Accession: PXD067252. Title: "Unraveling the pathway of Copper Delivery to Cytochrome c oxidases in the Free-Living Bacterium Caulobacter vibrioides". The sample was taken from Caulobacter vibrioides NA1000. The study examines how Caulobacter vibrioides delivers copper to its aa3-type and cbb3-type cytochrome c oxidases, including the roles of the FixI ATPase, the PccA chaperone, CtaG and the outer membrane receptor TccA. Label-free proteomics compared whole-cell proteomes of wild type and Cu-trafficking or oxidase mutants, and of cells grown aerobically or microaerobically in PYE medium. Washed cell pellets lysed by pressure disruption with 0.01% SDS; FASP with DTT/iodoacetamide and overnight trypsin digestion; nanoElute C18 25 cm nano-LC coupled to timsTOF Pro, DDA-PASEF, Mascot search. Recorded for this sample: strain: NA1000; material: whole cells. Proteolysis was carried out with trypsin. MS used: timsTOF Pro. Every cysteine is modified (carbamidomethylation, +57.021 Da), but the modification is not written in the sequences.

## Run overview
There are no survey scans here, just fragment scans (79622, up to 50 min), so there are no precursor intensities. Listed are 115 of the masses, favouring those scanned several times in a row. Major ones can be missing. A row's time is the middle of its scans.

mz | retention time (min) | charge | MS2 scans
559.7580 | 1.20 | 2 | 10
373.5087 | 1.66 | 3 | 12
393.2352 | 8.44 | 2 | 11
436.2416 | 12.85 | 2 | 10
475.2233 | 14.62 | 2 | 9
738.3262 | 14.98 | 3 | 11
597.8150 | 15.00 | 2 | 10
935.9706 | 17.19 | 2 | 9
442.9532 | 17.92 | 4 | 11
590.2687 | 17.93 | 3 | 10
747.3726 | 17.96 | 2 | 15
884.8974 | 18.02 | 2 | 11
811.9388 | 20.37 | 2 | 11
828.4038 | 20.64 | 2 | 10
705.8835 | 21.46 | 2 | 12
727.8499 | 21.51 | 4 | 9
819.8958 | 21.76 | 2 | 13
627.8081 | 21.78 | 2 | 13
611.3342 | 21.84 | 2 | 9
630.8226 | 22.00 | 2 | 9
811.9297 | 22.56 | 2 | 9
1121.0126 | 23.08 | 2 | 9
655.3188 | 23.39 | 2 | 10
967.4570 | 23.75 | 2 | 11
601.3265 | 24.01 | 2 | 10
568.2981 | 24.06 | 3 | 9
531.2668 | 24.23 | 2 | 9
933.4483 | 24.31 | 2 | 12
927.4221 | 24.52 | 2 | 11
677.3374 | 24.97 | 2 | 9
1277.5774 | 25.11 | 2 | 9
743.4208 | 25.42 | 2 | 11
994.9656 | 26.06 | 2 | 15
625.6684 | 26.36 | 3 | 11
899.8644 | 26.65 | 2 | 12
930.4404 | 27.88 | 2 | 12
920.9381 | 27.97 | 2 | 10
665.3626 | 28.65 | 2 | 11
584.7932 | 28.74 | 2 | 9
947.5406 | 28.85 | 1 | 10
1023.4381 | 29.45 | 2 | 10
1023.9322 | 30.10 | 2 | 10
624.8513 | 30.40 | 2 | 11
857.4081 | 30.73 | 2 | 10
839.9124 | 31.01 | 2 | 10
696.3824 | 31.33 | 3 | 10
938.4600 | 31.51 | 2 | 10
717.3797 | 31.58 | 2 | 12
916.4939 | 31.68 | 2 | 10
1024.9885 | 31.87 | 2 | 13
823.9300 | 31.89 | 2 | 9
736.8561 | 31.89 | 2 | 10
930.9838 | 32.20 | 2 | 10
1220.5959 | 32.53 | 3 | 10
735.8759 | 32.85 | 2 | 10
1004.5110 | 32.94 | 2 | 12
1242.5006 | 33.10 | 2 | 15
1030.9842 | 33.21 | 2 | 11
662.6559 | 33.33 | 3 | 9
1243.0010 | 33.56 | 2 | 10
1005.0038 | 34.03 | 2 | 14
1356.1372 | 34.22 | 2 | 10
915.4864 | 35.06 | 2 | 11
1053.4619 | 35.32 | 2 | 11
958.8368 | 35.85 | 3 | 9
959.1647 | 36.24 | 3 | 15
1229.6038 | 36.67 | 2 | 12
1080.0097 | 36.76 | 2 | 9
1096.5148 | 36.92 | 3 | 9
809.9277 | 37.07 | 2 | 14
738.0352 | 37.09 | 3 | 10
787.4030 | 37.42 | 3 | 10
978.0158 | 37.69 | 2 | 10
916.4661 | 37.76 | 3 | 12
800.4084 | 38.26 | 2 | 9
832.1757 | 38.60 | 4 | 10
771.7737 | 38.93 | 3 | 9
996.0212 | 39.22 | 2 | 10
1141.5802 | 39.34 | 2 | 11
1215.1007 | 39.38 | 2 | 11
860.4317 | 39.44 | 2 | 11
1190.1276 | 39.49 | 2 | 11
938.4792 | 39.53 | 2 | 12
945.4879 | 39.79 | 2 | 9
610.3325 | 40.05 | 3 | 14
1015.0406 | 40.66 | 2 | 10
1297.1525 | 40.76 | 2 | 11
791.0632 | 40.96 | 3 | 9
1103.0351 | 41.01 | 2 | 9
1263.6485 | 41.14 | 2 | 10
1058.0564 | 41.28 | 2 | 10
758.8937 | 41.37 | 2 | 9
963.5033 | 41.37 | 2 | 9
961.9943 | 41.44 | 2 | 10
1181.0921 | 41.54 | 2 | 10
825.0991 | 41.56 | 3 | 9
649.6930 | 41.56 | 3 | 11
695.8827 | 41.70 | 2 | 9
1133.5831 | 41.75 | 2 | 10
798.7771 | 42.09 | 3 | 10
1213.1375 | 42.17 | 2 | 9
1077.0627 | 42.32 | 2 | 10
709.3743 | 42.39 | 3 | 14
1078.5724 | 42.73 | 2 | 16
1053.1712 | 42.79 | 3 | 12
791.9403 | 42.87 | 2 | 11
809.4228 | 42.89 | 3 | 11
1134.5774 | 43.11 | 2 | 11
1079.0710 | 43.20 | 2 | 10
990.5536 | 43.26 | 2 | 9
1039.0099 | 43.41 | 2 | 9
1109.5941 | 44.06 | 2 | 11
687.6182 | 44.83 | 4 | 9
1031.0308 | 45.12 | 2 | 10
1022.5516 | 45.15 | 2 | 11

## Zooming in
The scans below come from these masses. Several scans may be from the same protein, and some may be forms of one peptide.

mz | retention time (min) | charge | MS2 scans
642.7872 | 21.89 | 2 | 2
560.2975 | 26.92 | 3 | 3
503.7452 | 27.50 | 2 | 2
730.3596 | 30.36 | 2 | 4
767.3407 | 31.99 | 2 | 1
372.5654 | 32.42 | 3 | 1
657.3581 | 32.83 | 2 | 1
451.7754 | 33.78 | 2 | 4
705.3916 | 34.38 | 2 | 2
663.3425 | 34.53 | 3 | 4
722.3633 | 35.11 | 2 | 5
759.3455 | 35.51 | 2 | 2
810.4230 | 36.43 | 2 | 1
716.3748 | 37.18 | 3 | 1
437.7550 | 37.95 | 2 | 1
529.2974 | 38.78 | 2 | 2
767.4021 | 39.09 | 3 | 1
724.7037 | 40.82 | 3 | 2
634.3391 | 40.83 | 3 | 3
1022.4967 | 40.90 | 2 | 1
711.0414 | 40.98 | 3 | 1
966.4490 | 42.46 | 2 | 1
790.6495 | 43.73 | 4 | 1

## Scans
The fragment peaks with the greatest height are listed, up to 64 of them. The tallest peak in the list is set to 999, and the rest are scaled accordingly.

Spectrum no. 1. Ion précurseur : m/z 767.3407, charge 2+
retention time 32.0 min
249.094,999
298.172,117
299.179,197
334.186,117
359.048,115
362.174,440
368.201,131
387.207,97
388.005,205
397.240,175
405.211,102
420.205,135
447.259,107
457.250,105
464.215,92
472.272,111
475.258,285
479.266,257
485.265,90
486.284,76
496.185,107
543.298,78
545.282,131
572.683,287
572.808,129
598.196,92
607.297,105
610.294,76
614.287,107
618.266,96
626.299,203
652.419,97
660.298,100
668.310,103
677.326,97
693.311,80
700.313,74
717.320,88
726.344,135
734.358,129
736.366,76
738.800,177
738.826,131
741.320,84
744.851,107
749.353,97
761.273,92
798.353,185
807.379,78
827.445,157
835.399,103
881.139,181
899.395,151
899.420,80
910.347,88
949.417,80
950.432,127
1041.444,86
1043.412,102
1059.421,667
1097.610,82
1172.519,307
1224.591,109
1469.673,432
Best hit: TM(+15.99)LLCTGDM(+15.99)GFGAK (very high, 99%)
Annotation: 479.266 [y5], 626.299 [y6 +M(+15.99)], 741.320 [y7 +D], 798.353 [y8 +G], 899.395 [y9 +T], 1059.421 [y10 +C], 1172.519 [y11 +L], 249.094 [b2 +TM(+15.99)], 362.174 [b3 +L], 475.258 [b4 +L], 405.211 [y4-NH3], 677.326 [y7-CH4SO], 835.399 [y9-CH4SO], 457.250 [b4-H2O], 387.207 [LLC internal]

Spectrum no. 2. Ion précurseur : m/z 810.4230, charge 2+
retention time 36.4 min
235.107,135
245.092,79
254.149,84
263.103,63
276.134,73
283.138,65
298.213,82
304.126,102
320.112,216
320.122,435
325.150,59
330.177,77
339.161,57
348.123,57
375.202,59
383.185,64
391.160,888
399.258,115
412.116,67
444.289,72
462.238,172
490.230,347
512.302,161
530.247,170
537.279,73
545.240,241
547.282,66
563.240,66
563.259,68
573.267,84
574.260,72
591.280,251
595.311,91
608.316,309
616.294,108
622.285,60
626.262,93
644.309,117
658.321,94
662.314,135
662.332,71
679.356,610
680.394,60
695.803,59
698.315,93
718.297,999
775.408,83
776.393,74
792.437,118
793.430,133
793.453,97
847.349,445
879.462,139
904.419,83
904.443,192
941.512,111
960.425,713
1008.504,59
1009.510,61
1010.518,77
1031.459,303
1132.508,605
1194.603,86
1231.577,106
Best hit: LLAENAESIAAFQSR (very high, 99%)
Annotation: 537.279 [y4], 608.316 [y5 +A], 679.356 [y6 +A], 792.437 [y7 +I], 879.462 [y8 +S], 1008.504 [y9 +E], 298.213 [b3 +LLA], 591.280 [y5-NH3], 662.332 [y6-NH3], 775.408 [y7-NH3], 595.311 [b6-NH3], 1009.510 [y9 13C], 1010.518 [y9 13C2]

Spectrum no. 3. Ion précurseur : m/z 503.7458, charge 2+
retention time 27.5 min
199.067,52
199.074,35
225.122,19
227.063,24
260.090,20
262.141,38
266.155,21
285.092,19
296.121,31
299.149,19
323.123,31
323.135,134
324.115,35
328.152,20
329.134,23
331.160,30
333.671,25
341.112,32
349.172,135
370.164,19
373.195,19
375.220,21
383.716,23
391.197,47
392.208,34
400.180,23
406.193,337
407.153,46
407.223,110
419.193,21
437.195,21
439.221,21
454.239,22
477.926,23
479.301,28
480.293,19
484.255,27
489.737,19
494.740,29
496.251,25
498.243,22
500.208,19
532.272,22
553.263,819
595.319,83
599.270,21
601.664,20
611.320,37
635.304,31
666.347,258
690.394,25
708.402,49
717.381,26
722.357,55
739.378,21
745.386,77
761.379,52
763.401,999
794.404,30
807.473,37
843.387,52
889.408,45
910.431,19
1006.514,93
Best hit: ENPLFGSDK (very high, 99%)
Annotation: 262.141 [y2 +DK], 349.172 [y3 +S], 406.193 [y4 +G], 553.263 [y5 +F], 666.347 [y6 +L], 763.401 [y7 +P], 439.221 [y8++ +N], 331.160 [y3-H2O], 745.386 [y7-H2O], 373.195 [y7-H2O++], 227.063 [b2-NH3], 323.135 [b3-H2O], 324.115 [b3-NH3], 494.740 [prec-H2O++], 260.090 [GSD internal], 407.153 [FGSD internal]
Likely interfering peptide: EAVIVSYAR, charge 2, m/z 504.28; its peaks: 496.251 [y4], 595.319 [y5], 708.402 [y6], 807.473 [y7]

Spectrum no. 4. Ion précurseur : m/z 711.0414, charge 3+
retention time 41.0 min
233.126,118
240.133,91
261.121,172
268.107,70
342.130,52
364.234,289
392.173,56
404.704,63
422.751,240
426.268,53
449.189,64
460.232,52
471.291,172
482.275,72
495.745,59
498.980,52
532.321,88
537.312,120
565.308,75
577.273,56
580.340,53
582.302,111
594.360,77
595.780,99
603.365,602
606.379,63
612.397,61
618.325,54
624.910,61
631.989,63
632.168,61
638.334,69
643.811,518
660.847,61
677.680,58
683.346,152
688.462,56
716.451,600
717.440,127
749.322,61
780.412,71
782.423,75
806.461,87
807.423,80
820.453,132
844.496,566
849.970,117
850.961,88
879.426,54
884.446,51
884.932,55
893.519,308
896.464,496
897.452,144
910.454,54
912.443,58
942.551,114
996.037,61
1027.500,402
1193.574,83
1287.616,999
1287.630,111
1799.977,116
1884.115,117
Best hit: IHIPAALQPYMGGVTHIGGQA (very high, 99%)
Annotation: 582.302 [y6], 683.346 [y7 +T], 782.423 [y8 +V], 896.464 [y10 +GG], 1027.500 [y11 +M], 595.780 [y12++ +Y], 1287.616 [y13 +P], 884.446 [y18++], 364.234 [b3 +IHI], 532.321 [b5 +PA], 603.365 [b6 +A], 716.451 [b7 +L], 844.496 [b8 +Q], 422.751 [b8++], 471.291 [b9++ +P], 618.325 [b11++ +YM], 1799.977 [b17], 879.426 [y10-NH3], 638.334 [b12-NH3++], 240.133 [PAA internal], 261.121 [PY internal], 449.189 [PYMG internal]

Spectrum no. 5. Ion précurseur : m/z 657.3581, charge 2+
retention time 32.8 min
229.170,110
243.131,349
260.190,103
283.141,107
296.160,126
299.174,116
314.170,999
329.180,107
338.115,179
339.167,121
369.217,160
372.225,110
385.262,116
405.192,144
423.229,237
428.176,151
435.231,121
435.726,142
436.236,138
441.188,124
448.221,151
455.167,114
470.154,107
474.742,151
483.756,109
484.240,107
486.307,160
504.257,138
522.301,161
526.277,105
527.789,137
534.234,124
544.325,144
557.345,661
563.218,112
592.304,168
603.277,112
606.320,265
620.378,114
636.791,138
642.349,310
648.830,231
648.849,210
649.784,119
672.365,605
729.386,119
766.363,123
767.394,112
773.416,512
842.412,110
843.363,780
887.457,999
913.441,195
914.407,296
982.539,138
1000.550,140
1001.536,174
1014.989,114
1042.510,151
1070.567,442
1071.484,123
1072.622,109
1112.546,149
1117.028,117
Best hit: LEALNTDATPLR (very high, 99%)
Annotation: 385.262 [y3 +PLR], 486.307 [y4 +T], 557.345 [y5 +A], 672.365 [y6 +D], 773.416 [y7 +T], 887.457 [y8 +N], 1000.550 [y9 +L], 243.131 [b2 +LE], 314.170 [b3 +A], 642.349 [b6 +LNT], 435.231 [y8-H2O++], 435.726 [y8-NH3++], 982.539 [y9-H2O], 527.789 [y10-NH3++], 592.304 [y11-NH3++], 296.160 [b3-H2O], 648.849 [prec-NH3++], 299.174 [ALN internal]

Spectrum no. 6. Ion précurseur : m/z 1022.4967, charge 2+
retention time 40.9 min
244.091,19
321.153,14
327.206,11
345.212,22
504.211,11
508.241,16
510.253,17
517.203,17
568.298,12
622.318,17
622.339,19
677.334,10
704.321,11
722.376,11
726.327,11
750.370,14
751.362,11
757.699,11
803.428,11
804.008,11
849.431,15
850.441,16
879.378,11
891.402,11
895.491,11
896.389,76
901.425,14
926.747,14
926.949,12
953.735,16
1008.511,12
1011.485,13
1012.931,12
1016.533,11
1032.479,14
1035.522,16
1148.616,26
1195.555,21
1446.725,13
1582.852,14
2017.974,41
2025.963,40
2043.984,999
Best hit: KTYDLEVWLPSQDMYR (high, 90%)
Annotation: 896.389 [y7], 1195.555 [y9 +WL], 508.241 [b4], 750.370 [b6 +LE], 849.431 [b7 +V], 1035.522 [b8 +W], 1148.616 [b9 +L], 321.153 [y2-NH3], 879.378 [y7-NH3], 722.376 [b12-NH3++], 2043.984 [prec], 850.441 [b7 13C]

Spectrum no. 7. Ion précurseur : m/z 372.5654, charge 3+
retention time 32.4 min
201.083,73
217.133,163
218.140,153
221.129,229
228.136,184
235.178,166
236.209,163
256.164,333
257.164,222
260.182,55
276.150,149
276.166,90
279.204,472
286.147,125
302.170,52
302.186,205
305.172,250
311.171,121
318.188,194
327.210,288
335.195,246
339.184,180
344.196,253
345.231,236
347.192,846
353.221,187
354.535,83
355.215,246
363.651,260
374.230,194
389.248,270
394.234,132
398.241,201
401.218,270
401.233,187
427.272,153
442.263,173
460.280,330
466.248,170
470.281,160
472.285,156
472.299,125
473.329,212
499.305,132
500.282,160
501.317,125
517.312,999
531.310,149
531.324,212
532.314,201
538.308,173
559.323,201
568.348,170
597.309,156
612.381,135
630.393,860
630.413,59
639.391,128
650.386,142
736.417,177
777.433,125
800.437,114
Best hit: LKPFVALAEK (very high, 98%)
Annotation: 276.150 [y2 +EK], 347.192 [y3 +A], 460.280 [y4 +L], 531.310 [y5 +A], 630.393 [y6 +V], 442.263 [y4-H2O], 612.381 [y6-H2O], 568.348 [b5-NH3], 639.391 [b6-NH3], 256.164 [ALA internal], 344.196 [PFV internal]

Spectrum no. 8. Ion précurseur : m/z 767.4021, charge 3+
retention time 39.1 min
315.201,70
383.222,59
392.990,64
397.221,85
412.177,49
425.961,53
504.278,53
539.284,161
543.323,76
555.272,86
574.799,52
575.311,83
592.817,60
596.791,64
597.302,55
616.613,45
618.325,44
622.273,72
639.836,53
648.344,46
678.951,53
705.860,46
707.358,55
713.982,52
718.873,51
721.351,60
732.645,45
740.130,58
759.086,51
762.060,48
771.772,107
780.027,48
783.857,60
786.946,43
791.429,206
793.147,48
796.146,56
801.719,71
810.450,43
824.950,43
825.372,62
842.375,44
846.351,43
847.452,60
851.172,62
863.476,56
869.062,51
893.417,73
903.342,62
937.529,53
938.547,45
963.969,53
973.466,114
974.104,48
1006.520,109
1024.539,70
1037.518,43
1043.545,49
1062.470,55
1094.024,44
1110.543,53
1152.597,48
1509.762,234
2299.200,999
Best hit: KLLDEGHVGGAAFDVFTVEPAK (moderate, 65%); else KLLDEGHVGGAAFDVFVTEPAK (very low, 25%)
More than one peptide fits the precursor and some of the fragments.
Annotation (first sequence): 315.201 [y3 +PAK], 543.323 [y5 +VE], 791.429 [y7 +FT], 1152.597 [y10 +FDV], 973.466 [y19++], 397.221 [b7++], 1006.520 [b10 +VGG], 539.284 [b11++ +A], 574.799 [b12++ +A], 648.344 [b13++ +F], 705.860 [b14++ +D], 1509.762 [b15 +V], 639.836 [b13-NH3++]

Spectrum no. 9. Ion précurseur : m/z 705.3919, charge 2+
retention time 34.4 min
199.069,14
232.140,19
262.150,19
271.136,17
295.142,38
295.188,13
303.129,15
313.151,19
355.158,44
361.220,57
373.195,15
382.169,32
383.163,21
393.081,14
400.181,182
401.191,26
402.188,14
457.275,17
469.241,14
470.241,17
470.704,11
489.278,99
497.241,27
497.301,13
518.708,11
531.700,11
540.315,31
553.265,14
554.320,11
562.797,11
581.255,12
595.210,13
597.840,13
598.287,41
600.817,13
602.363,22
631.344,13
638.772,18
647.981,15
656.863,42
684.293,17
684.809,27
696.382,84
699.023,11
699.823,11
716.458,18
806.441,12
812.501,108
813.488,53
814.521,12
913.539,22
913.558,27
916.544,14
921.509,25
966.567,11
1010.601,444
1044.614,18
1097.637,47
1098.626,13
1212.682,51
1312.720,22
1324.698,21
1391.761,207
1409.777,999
Best hit: unknown

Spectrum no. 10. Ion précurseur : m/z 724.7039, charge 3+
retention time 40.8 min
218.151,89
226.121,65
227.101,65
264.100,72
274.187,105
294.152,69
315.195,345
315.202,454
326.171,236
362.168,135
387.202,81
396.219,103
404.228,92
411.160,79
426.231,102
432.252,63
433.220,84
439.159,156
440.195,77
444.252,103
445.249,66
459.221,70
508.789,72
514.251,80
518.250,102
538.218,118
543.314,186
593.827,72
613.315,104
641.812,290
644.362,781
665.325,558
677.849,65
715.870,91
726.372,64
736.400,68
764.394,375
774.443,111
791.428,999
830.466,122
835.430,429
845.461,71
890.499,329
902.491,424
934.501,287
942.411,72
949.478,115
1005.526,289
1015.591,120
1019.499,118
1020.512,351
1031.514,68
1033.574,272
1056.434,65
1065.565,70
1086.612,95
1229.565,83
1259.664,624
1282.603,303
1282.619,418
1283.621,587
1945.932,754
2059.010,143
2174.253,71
Best hit: LLDEGHVGGAAFDVFTVEPAK (very high, 98%)
Annotation: 218.151 [y2 +AK], 315.202 [y3 +P], 543.314 [y5 +VE], 644.362 [y6 +T], 791.428 [y7 +F], 396.219 [y7++], 890.499 [y8 +V], 1005.526 [y9 +D], 1945.932 [y19], 2059.010 [y20 +L], 665.325 [b6], 764.394 [b7 +V], 949.478 [b10 +GGA], 1020.512 [b11 +A], 1282.603 [b13 +FD], 641.812 [b13++], 426.231 [y4-H2O], 736.400 [a7], 227.101 [EP internal], 326.171 [VEP internal], 439.159 [DEGH internal]
Likely interfering peptide: STPEVVAVFDEVR, charge 2, m/z 724.38; its peaks: 274.187 [y2], 514.251 [b5], 835.430 [y7], 934.501 [y8], 1033.574 [y9], 1259.664 [y11]

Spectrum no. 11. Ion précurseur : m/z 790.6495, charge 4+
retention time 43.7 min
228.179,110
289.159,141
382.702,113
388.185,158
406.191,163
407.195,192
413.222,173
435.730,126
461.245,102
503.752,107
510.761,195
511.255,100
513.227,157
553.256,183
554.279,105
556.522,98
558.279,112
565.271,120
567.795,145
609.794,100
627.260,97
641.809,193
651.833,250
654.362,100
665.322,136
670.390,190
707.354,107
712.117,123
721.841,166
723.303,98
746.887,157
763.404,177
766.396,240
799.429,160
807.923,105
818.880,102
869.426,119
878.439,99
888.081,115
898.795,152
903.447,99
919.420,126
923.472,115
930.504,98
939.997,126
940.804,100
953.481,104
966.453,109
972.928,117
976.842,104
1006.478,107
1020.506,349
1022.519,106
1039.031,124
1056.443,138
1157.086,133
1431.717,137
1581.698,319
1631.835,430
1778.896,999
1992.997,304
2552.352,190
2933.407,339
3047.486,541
Relative to scan 10, this peptide measures about 987.48 Da heavier. The peaks in common include scan 10's b6, b11 and b13++. Shifted by that mass: scan 10's y6 to 1631.835 (y15 here), y7 to 1778.896 (y16 here), y9 to 1992.997 (y18 here), y19 to 2933.407 (y28 here).
Best hit: LLDEGHVGGAAFDVFTVEPAKENPLFGSDK (moderate, 75%); else LLDEGHVGGAAFDVFVTEPAKENPLFGSDK (very low, 25%)
More than one peptide fits the precursor and some of the fragments.
Annotation (first sequence): 406.191 [y4], 553.256 [y5 +F], 763.404 [y7 +PL], 1006.478 [y9 +EN], 503.752 [y9++], 567.795 [y10++ +K], 651.833 [y12++ +PA], 1431.717 [y13 +E], 1631.835 [y15 +TV], 1778.896 [y16 +F], 1992.997 [y18 +DV], 2933.407 [y28], 665.322 [b6], 382.702 [b7++ +V], 878.439 [b9 +GG], 1020.506 [b11 +AA], 510.761 [b11++], 641.809 [b13++ +FD], 388.185 [y4-H2O], 707.354 [y13-H2O++]

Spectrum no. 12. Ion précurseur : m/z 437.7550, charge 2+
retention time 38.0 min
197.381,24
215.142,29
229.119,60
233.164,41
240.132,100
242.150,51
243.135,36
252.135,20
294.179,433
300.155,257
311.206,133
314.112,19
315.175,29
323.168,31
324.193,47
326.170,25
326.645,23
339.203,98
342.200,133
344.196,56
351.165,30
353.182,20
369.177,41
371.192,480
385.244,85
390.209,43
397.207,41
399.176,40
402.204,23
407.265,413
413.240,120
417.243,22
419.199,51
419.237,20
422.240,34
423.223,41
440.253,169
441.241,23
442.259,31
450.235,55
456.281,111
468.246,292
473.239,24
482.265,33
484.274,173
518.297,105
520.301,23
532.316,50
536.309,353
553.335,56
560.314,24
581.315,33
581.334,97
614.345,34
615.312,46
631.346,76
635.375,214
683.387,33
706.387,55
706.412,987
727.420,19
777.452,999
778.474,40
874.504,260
Best hit: PAAVEIFK (very high, 99%)
Annotation: 294.179 [y2 +FK], 407.265 [y3 +I], 536.309 [y4 +E], 635.375 [y5 +V], 706.412 [y6 +A], 777.452 [y7 +A], 240.132 [b3 +PAA], 339.203 [b4 +V], 468.246 [b5 +E], 581.334 [b6 +I], 518.297 [y4-H2O], 450.235 [b5-H2O], 311.206 [a4], 440.253 [a5], 553.335 [a6], 874.504 [prec], 229.119 [VE internal], 242.150 [AAV internal], 243.135 [EI internal], 300.155 [AVE internal], 324.193 [VEI-H2O internal], 342.200 [VEI internal], 371.192 [AAVE internal], 413.240 [AVEI internal]

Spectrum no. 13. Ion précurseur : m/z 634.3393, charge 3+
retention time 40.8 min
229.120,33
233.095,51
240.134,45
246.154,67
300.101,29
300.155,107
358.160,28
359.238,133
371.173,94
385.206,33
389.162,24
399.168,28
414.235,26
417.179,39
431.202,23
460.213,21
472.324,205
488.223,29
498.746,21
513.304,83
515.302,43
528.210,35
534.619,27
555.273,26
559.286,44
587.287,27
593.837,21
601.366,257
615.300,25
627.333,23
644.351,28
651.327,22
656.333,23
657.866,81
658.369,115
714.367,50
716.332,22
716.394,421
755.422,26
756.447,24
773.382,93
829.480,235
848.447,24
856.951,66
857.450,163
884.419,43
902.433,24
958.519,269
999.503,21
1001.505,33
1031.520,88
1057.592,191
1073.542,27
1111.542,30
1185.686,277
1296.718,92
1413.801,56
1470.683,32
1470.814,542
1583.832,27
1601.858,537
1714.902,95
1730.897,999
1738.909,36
Best hit: AVEMGVEKVELDELLAR (very high, 99%)
Annotation: 246.154 [y2 +AR], 359.238 [y3 +L], 472.324 [y4 +L], 601.366 [y5 +E], 716.394 [y6 +D], 829.480 [y7 +L], 958.519 [y8 +E], 1057.592 [y9 +V], 1185.686 [y10 +K], 657.866 [y11++ +E], 1413.801 [y12 +V], 1470.814 [y13 +G], 1601.858 [y14 +M], 1730.897 [y15 +E], 300.155 [b3 +AVE], 431.202 [b4 +M], 488.223 [b5 +G], 587.287 [b6 +V], 716.332 [b7 +E], 1296.718 [y11-H2O], 1583.832 [y14-H2O], 856.951 [y15-H2O++], 857.450 [y15-NH3++], 229.120 [VE internal], 358.160 [ELD internal], 414.235 [GVEK internal], 417.179 [VEMG internal], 658.369 [y11++ 13C]

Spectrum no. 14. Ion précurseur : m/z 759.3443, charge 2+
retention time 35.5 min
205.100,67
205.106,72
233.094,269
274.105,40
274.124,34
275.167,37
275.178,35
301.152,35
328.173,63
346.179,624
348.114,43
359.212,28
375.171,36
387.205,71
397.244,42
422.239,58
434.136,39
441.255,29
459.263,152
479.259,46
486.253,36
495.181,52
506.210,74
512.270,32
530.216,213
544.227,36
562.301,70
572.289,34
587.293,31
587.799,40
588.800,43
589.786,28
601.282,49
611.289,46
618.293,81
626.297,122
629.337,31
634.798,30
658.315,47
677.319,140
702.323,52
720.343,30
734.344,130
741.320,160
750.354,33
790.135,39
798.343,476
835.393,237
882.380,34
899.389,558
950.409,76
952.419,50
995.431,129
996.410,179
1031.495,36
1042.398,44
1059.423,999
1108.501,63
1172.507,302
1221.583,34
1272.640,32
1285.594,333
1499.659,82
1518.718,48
Relative to scan 1, this peptide measures about 15.99 Da lighter. Recurring here: scan 1's y5, y6, y7, y8, y9, y10 and y11. Moved by the same mass: scan 1's b2 to 233.094, b3 to 346.179, b4 to 459.263.
Best hit: TMLLCTGDM(+15.99)GFGAK (very high, 99%)
Annotation: 275.167 [y3 +GAK], 422.239 [y4 +F], 479.259 [y5 +G], 626.297 [y6 +M(+15.99)], 741.320 [y7 +D], 798.343 [y8 +G], 899.389 [y9 +T], 1059.423 [y10 +C], 530.216 [y10++], 1172.507 [y11 +L], 1285.594 [y12 +L], 233.094 [b2 +TM], 346.179 [b3 +L], 459.263 [b4 +L], 720.343 [b6 +CT], 562.301 [y6-CH4SO], 734.344 [y8-CH4SO], 835.393 [y9-CH4SO], 1042.398 [y10-NH3], 1108.501 [y11-CH4SO], 1221.583 [y12-CH4SO], 328.173 [b3-H2O], 441.255 [b4-H2O], 601.282 [b5-H2O], 702.323 [b6-H2O], 205.100 [a2], 274.105 [TGD internal], 274.124 [LC internal], 375.171 [LCT internal], 387.205 [LLC internal], 434.136 [CTGD internal]

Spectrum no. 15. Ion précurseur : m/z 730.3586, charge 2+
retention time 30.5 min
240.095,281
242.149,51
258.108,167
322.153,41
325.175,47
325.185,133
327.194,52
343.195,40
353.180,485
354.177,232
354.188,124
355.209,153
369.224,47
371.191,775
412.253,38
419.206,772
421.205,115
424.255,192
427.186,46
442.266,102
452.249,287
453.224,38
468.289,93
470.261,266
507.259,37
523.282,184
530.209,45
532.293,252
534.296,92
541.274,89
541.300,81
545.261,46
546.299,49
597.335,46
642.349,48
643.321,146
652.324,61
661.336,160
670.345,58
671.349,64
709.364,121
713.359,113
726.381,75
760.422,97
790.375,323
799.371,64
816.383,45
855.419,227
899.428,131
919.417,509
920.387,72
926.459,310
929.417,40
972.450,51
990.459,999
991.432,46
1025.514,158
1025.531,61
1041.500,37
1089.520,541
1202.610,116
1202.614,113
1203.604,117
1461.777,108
Best hit: EQLVAEEELPM(+15.99)R (very high, 99%)
Annotation: 322.153 [y2 +M(+15.99)R], 419.206 [y3 +P], 532.293 [y4 +L], 661.336 [y5 +E], 790.375 [y6 +E], 919.417 [y7 +E], 990.459 [y8 +A], 1089.520 [y9 +V], 545.261 [y9++], 1202.610 [y10 +L], 258.108 [b2 +EQ], 371.191 [b3 +L], 470.261 [b4 +V], 541.300 [b5 +A], 670.345 [b6 +E], 799.371 [b7 +E], 1041.500 [b9 +EL], 355.209 [y3-CH4SO], 468.289 [y4-CH4SO], 597.335 [y5-CH4SO], 643.321 [y5-H2O], 726.381 [y6-CH4SO], 855.419 [y7-CH4SO], 926.459 [y8-CH4SO], 972.450 [y8-H2O], 240.095 [b2-H2O], 353.180 [b3-H2O], 452.249 [b4-H2O], 523.282 [b5-H2O], 652.324 [b6-H2O], 343.195 [a3], 442.266 [a4], 242.149 [QL internal], 412.253 [QLVA internal], 1203.604 [y10 13C]

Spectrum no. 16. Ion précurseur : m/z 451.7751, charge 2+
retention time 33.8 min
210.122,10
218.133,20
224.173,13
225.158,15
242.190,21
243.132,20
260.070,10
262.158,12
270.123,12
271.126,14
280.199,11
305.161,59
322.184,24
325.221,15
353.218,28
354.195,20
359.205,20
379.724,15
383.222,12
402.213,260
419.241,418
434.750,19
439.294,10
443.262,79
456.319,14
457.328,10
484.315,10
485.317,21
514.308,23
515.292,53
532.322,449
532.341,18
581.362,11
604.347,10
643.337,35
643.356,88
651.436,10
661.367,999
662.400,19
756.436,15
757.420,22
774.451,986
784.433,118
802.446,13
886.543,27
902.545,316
Best hit: KLELPFR (very high, 99%)
Annotation: 322.184 [y2 +FR], 419.241 [y3 +P], 532.322 [y4 +L], 661.367 [y5 +E], 774.451 [y6 +L], 242.190 [b2 +KL], 484.315 [b4 +EL], 581.362 [b5 +P], 305.161 [y2-NH3], 402.213 [y3-NH3], 515.292 [y4-NH3], 643.356 [y5-H2O], 756.436 [y6-H2O], 757.420 [y6-NH3], 224.173 [b2-H2O], 225.158 [b2-NH3], 353.218 [b3-H2O], 456.319 [a4], 443.262 [prec-NH3++], 902.545 [prec], 243.132 [LE internal]

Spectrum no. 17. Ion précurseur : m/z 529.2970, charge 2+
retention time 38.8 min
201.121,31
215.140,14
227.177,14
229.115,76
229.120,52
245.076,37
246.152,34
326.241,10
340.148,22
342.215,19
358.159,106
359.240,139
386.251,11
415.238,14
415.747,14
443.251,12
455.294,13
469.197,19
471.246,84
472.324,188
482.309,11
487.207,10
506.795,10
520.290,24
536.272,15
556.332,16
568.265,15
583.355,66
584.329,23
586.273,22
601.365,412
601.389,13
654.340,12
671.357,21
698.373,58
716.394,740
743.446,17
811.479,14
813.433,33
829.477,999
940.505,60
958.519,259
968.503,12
Compared with scan 13, the neutral mass is about 843.42 Da lighter. Shared peaks include that scan's y2, y3, y4, y5, y6, y7 and y8.
Best hit: VELDELLAR (very high, 99%)
Annotation: 246.152 [y2 +AR], 359.240 [y3 +L], 472.324 [y4 +L], 601.365 [y5 +E], 716.394 [y6 +D], 829.477 [y7 +L], 415.238 [y7++], 958.519 [y8 +E], 229.120 [b2 +VE], 586.273 [b5 +LDE], 342.215 [y3-NH3], 455.294 [y4-NH3], 583.355 [y5-H2O], 940.505 [y8-H2O], 471.246 [y8-NH3++], 568.265 [b5-H2O], 201.121 [a2], 520.290 [prec-H2O++], 227.177 [LL internal], 245.076 [DE internal], 340.148 [ELD-H2O internal], 358.159 [ELD internal], 487.207 [ELDE internal]

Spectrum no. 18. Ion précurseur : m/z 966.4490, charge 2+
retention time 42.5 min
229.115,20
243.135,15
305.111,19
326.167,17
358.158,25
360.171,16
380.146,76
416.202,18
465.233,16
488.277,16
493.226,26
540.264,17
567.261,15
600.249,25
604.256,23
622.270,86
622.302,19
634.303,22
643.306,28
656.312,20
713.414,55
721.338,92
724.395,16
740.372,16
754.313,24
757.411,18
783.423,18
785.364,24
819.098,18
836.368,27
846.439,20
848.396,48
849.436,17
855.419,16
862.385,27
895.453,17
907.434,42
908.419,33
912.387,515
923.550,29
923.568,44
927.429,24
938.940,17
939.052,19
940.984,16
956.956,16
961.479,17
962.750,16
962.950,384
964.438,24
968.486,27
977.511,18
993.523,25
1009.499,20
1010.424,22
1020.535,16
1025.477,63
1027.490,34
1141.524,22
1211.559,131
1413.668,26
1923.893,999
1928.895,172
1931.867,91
Best hit: TYDLEVWLPSQDM(+15.99)YR (very high, 99%)
Annotation: 600.249 [y4], 912.387 [y7 +PSQ], 1025.477 [y8 +L], 1211.559 [y9 +W], 380.146 [b3 +TYD], 493.226 [b4 +L], 622.270 [b5 +E], 721.338 [b6 +V], 907.434 [b7 +W], 848.396 [y7-CH4SO], 961.479 [y8-CH4SO], 604.256 [b5-H2O], 465.233 [a4], 358.158 [DLE internal]

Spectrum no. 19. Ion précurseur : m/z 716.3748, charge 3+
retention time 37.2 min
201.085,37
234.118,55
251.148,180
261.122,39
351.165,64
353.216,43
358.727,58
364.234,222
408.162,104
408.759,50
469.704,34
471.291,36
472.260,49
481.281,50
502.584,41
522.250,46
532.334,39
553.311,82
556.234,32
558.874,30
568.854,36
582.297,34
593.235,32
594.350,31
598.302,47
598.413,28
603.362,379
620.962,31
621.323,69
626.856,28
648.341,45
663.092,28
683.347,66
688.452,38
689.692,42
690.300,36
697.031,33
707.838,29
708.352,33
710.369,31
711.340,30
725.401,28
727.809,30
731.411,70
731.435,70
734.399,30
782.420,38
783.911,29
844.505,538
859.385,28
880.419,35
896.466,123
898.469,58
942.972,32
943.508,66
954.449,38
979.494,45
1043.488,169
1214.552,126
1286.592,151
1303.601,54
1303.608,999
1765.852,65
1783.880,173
Compared with scan 4, the neutral mass is about 16.00 Da heavier. The peaks in common include scan 4's b3, b6, b8, y6, y7, y8 and y10. Shifted by that mass: that scan's y11 to 1043.488, y13 to 1303.608.
Best hit: IHIPAALQPYM(+15.99)GGVTHIGGQA (very high, 99%)
Annotation: 582.297 [y6], 683.347 [y7 +T], 782.420 [y8 +V], 896.466 [y10 +GG], 1043.488 [y11 +M(+15.99)], 522.250 [y11++], 1303.608 [y13 +PY], 1783.880 [y18], 251.148 [b2 +IH], 364.234 [b3 +I], 603.362 [b6 +PAA], 358.727 [b7++ +L], 844.505 [b8 +Q], 201.085 [y2-NH3], 979.494 [y11-CH4SO], 1286.592 [y13-NH3], 1765.852 [y18-H2O], 710.369 [prec-H2O+++], 261.122 [PY internal], 353.216 [IPAA internal], 408.162 [PYM(+15.99) internal], 481.281 [PAALQ internal]

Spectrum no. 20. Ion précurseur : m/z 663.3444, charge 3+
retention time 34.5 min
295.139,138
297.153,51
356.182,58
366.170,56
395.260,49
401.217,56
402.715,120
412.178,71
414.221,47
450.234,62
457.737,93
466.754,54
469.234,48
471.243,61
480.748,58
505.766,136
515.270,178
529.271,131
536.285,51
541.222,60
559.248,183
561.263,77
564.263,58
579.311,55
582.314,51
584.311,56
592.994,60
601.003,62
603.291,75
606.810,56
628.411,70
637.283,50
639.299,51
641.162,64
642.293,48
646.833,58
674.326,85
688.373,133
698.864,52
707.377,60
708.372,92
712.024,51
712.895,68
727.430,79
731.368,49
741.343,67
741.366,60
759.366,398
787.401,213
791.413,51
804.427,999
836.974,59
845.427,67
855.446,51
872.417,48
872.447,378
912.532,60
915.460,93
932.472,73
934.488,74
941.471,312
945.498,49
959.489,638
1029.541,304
Best hit: unidentified

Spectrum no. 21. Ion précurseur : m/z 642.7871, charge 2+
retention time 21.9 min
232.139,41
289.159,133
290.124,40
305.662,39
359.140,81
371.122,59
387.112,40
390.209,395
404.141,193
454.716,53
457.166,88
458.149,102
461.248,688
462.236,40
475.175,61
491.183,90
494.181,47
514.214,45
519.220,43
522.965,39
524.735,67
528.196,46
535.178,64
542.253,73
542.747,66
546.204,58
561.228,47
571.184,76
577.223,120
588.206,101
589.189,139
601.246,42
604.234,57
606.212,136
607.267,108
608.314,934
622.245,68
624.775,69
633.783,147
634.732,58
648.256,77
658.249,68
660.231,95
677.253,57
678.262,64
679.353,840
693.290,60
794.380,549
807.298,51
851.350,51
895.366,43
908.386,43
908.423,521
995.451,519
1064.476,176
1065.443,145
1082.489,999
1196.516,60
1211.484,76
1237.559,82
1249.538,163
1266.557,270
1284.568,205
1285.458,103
Best hit: AMSSNDAFATGGR (very high, 99%)
Annotation: 232.139 [y2 +GR], 289.159 [y3 +G], 390.209 [y4 +T], 461.248 [y5 +A], 608.314 [y6 +F], 679.353 [y7 +A], 794.380 [y8 +D], 908.423 [y9 +N], 454.716 [y9++], 995.451 [y10 +S], 1082.489 [y11 +S], 607.267 [y12++ +M], 491.183 [b5], 606.212 [b6 +D], 677.253 [b7 +A], 895.366 [b9 +FA], 1064.476 [y11-H2O], 1065.443 [y11-NH3], 1196.516 [y12-NH3], 359.140 [b4-H2O], 588.206 [b6-H2O], 589.189 [b6-NH3], 660.231 [b7-NH3], 807.298 [b8-NH3], 633.783 [prec-H2O++], 1284.568 [prec], 404.141 [SSND internal]

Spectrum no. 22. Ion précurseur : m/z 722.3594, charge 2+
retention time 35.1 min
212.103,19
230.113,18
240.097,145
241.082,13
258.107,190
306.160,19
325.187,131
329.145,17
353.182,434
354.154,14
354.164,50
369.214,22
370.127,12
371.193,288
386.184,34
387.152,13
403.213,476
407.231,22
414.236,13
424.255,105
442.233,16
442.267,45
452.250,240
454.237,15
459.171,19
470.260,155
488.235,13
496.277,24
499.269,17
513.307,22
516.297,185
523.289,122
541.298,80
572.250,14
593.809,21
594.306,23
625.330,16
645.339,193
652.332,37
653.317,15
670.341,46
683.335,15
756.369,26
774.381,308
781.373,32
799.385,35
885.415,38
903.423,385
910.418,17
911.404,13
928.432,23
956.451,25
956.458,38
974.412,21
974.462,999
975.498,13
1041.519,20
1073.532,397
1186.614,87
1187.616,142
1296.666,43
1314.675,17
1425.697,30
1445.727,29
Relative to scan 15, this peptide measures about 16.00 Da lighter. The peaks in common include scan 15's b2, b3, b4, b5, b6, b7 and b9. Moved by the same mass: that scan's y2 to 306.160, y3 to 403.213, y4 to 516.297, y5 to 645.339, y6 to 774.381.
Best hit: EQLVAEEELPMR (very high, 99%)
Annotation: 306.160 [y2 +MR], 403.213 [y3 +P], 516.297 [y4 +L], 645.339 [y5 +E], 774.381 [y6 +E], 903.423 [y7 +E], 974.462 [y8 +A], 1073.532 [y9 +V], 1186.614 [y10 +L], 593.809 [y10++], 1314.675 [y11 +Q], 258.107 [b2 +EQ], 371.193 [b3 +L], 470.260 [b4 +V], 541.298 [b5 +A], 670.341 [b6 +E], 799.385 [b7 +E], 928.432 [b8 +E], 1041.519 [b9 +L], 386.184 [y3-NH3], 499.269 [y4-NH3], 756.369 [y6-H2O], 885.415 [y7-H2O], 956.451 [y8-H2O], 1296.666 [y11-H2O], 240.097 [b2-H2O], 241.082 [b2-NH3], 353.182 [b3-H2O], 354.164 [b3-NH3], 452.250 [b4-H2O], 523.289 [b5-H2O], 652.332 [b6-H2O], 653.317 [b6-NH3], 781.373 [b7-H2O], 910.418 [b8-H2O], 911.404 [b8-NH3], 230.113 [a2], 442.267 [a4], 513.307 [a5], 459.171 [AEEE internal], 594.306 [y10++ 13C]

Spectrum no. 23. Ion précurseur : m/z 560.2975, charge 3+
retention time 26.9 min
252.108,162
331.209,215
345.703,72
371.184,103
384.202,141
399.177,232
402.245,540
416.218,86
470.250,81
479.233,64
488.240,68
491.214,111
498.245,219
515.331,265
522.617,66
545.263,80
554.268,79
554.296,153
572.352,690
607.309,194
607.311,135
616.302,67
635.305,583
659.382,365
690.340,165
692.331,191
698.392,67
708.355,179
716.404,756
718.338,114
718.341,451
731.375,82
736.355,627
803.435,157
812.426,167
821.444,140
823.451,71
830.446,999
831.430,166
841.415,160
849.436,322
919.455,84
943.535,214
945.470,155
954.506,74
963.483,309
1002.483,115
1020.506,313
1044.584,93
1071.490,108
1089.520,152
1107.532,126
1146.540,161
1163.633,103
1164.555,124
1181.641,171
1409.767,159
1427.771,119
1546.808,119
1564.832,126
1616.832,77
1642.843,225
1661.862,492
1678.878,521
Best hit: GGHFVHTLNGSGLAVGR (very high, 99%)
Annotation: 331.209 [y3 +VGR], 402.245 [y4 +A], 515.331 [y5 +L], 572.352 [y6 +G], 659.382 [y7 +S], 716.404 [y8 +G], 830.446 [y9 +N], 943.535 [y10 +L], 1044.584 [y11 +T], 1181.641 [y12 +H], 1427.771 [y14 +FV], 1564.832 [y15 +H], 252.108 [b3 +GGH], 399.177 [b4 +F], 498.245 [b5 +V], 635.305 [b6 +H], 736.355 [b7 +T], 849.436 [b8 +L], 963.483 [b9 +N], 1020.506 [b10 +G], 1107.532 [b11 +S], 554.268 [b11++], 1164.555 [b12 +G], 698.392 [y8-H2O], 1163.633 [y12-H2O], 1409.767 [y14-H2O], 1546.808 [y15-H2O], 718.341 [b7-H2O], 831.430 [b8-H2O], 416.218 [b8-H2O++], 945.470 [b9-H2O], 1002.483 [b10-H2O], 1089.520 [b11-H2O], 545.263 [b11-H2O++], 1146.540 [b12-H2O], 371.184 [a4], 470.250 [a5], 607.309 [a6], 708.355 [a7], 821.444 [a8], 554.296 [prec-H2O+++], 1678.878 [prec], 384.202 [HFV internal]

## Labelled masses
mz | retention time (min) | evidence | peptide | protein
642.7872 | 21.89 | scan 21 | AMSSNDAFATGGR | tolR
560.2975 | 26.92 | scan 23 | GGHFVHTLNGSGLAVGR | serS
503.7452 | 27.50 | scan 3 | ENPLFGSDK | D-3-phosphoglycerate dehydrogenase (A0A0H3CCT7)
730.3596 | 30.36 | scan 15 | EQLVAEEELPM(+15.99)R | serS
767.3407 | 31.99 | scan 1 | TM(+15.99)LLCTGDM(+15.99)GFGAK | serS
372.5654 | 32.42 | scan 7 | LKPFVALAEK | D-3-phosphoglycerate dehydrogenase (A0A0H3CCT7)
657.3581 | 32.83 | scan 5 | LEALNTDATPLR | Nucleotidyltransferase-like domain-containing protein (A0A0H3C579)
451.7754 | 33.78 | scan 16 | KLELPFR | serS
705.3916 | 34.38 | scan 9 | not assigned | -
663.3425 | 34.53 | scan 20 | not assigned | -
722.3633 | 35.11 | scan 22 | EQLVAEEELPMR | serS
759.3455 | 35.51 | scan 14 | TMLLCTGDM(+15.99)GFGAK | serS
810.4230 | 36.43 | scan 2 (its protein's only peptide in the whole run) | LLAENAESIAAFQSR | Urea carboxylase (A0A0H3C9E1) (rests on one peptide)
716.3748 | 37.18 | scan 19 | IHIPAALQPYM(+15.99)GGVTHIGGQA | serS
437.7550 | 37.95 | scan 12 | PAAVEIFK | D-3-phosphoglycerate dehydrogenase (A0A0H3CCT7)
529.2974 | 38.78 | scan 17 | VELDELLAR | D-3-phosphoglycerate dehydrogenase (A0A0H3CCT7)
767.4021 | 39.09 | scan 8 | KLLDEGHVGGAAFDVFTVEPAK (uncertain) | D-3-phosphoglycerate dehydrogenase (A0A0H3CCT7), if the peptide is right
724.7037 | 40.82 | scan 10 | LLDEGHVGGAAFDVFTVEPAK | D-3-phosphoglycerate dehydrogenase (A0A0H3CCT7)
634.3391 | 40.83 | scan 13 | AVEMGVEKVELDELLAR | D-3-phosphoglycerate dehydrogenase (A0A0H3CCT7)
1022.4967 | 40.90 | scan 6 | KTYDLEVWLPSQDMYR | serS
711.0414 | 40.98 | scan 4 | IHIPAALQPYMGGVTHIGGQA | serS
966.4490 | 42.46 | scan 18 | TYDLEVWLPSQDM(+15.99)YR | serS
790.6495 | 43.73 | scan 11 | LLDEGHVGGAAFDVFTVEPAKENPLFGSDK (uncertain) | D-3-phosphoglycerate dehydrogenase (A0A0H3CCT7), if the peptide is right

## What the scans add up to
- Scans 1, 4, 6, 14, 15, 16, 18, 19, 22 and 23: 7 peptides of Serine--tRNA ligase (serS, B8GX53). These scans cover residues 297-308, 367-403, 430-446 and 462-482 of its 482 residues.
- Scans 3, 7, 10, 12, 13 and 17: 6 peptides of D-3-phosphoglycerate dehydrogenase (CCNA_03322, A0A0H3CCT7). These scans cover residues 14-21, 180-196, 245-274 and 326-335 of its 526 residues. Scans 8 and 11 may belong here too.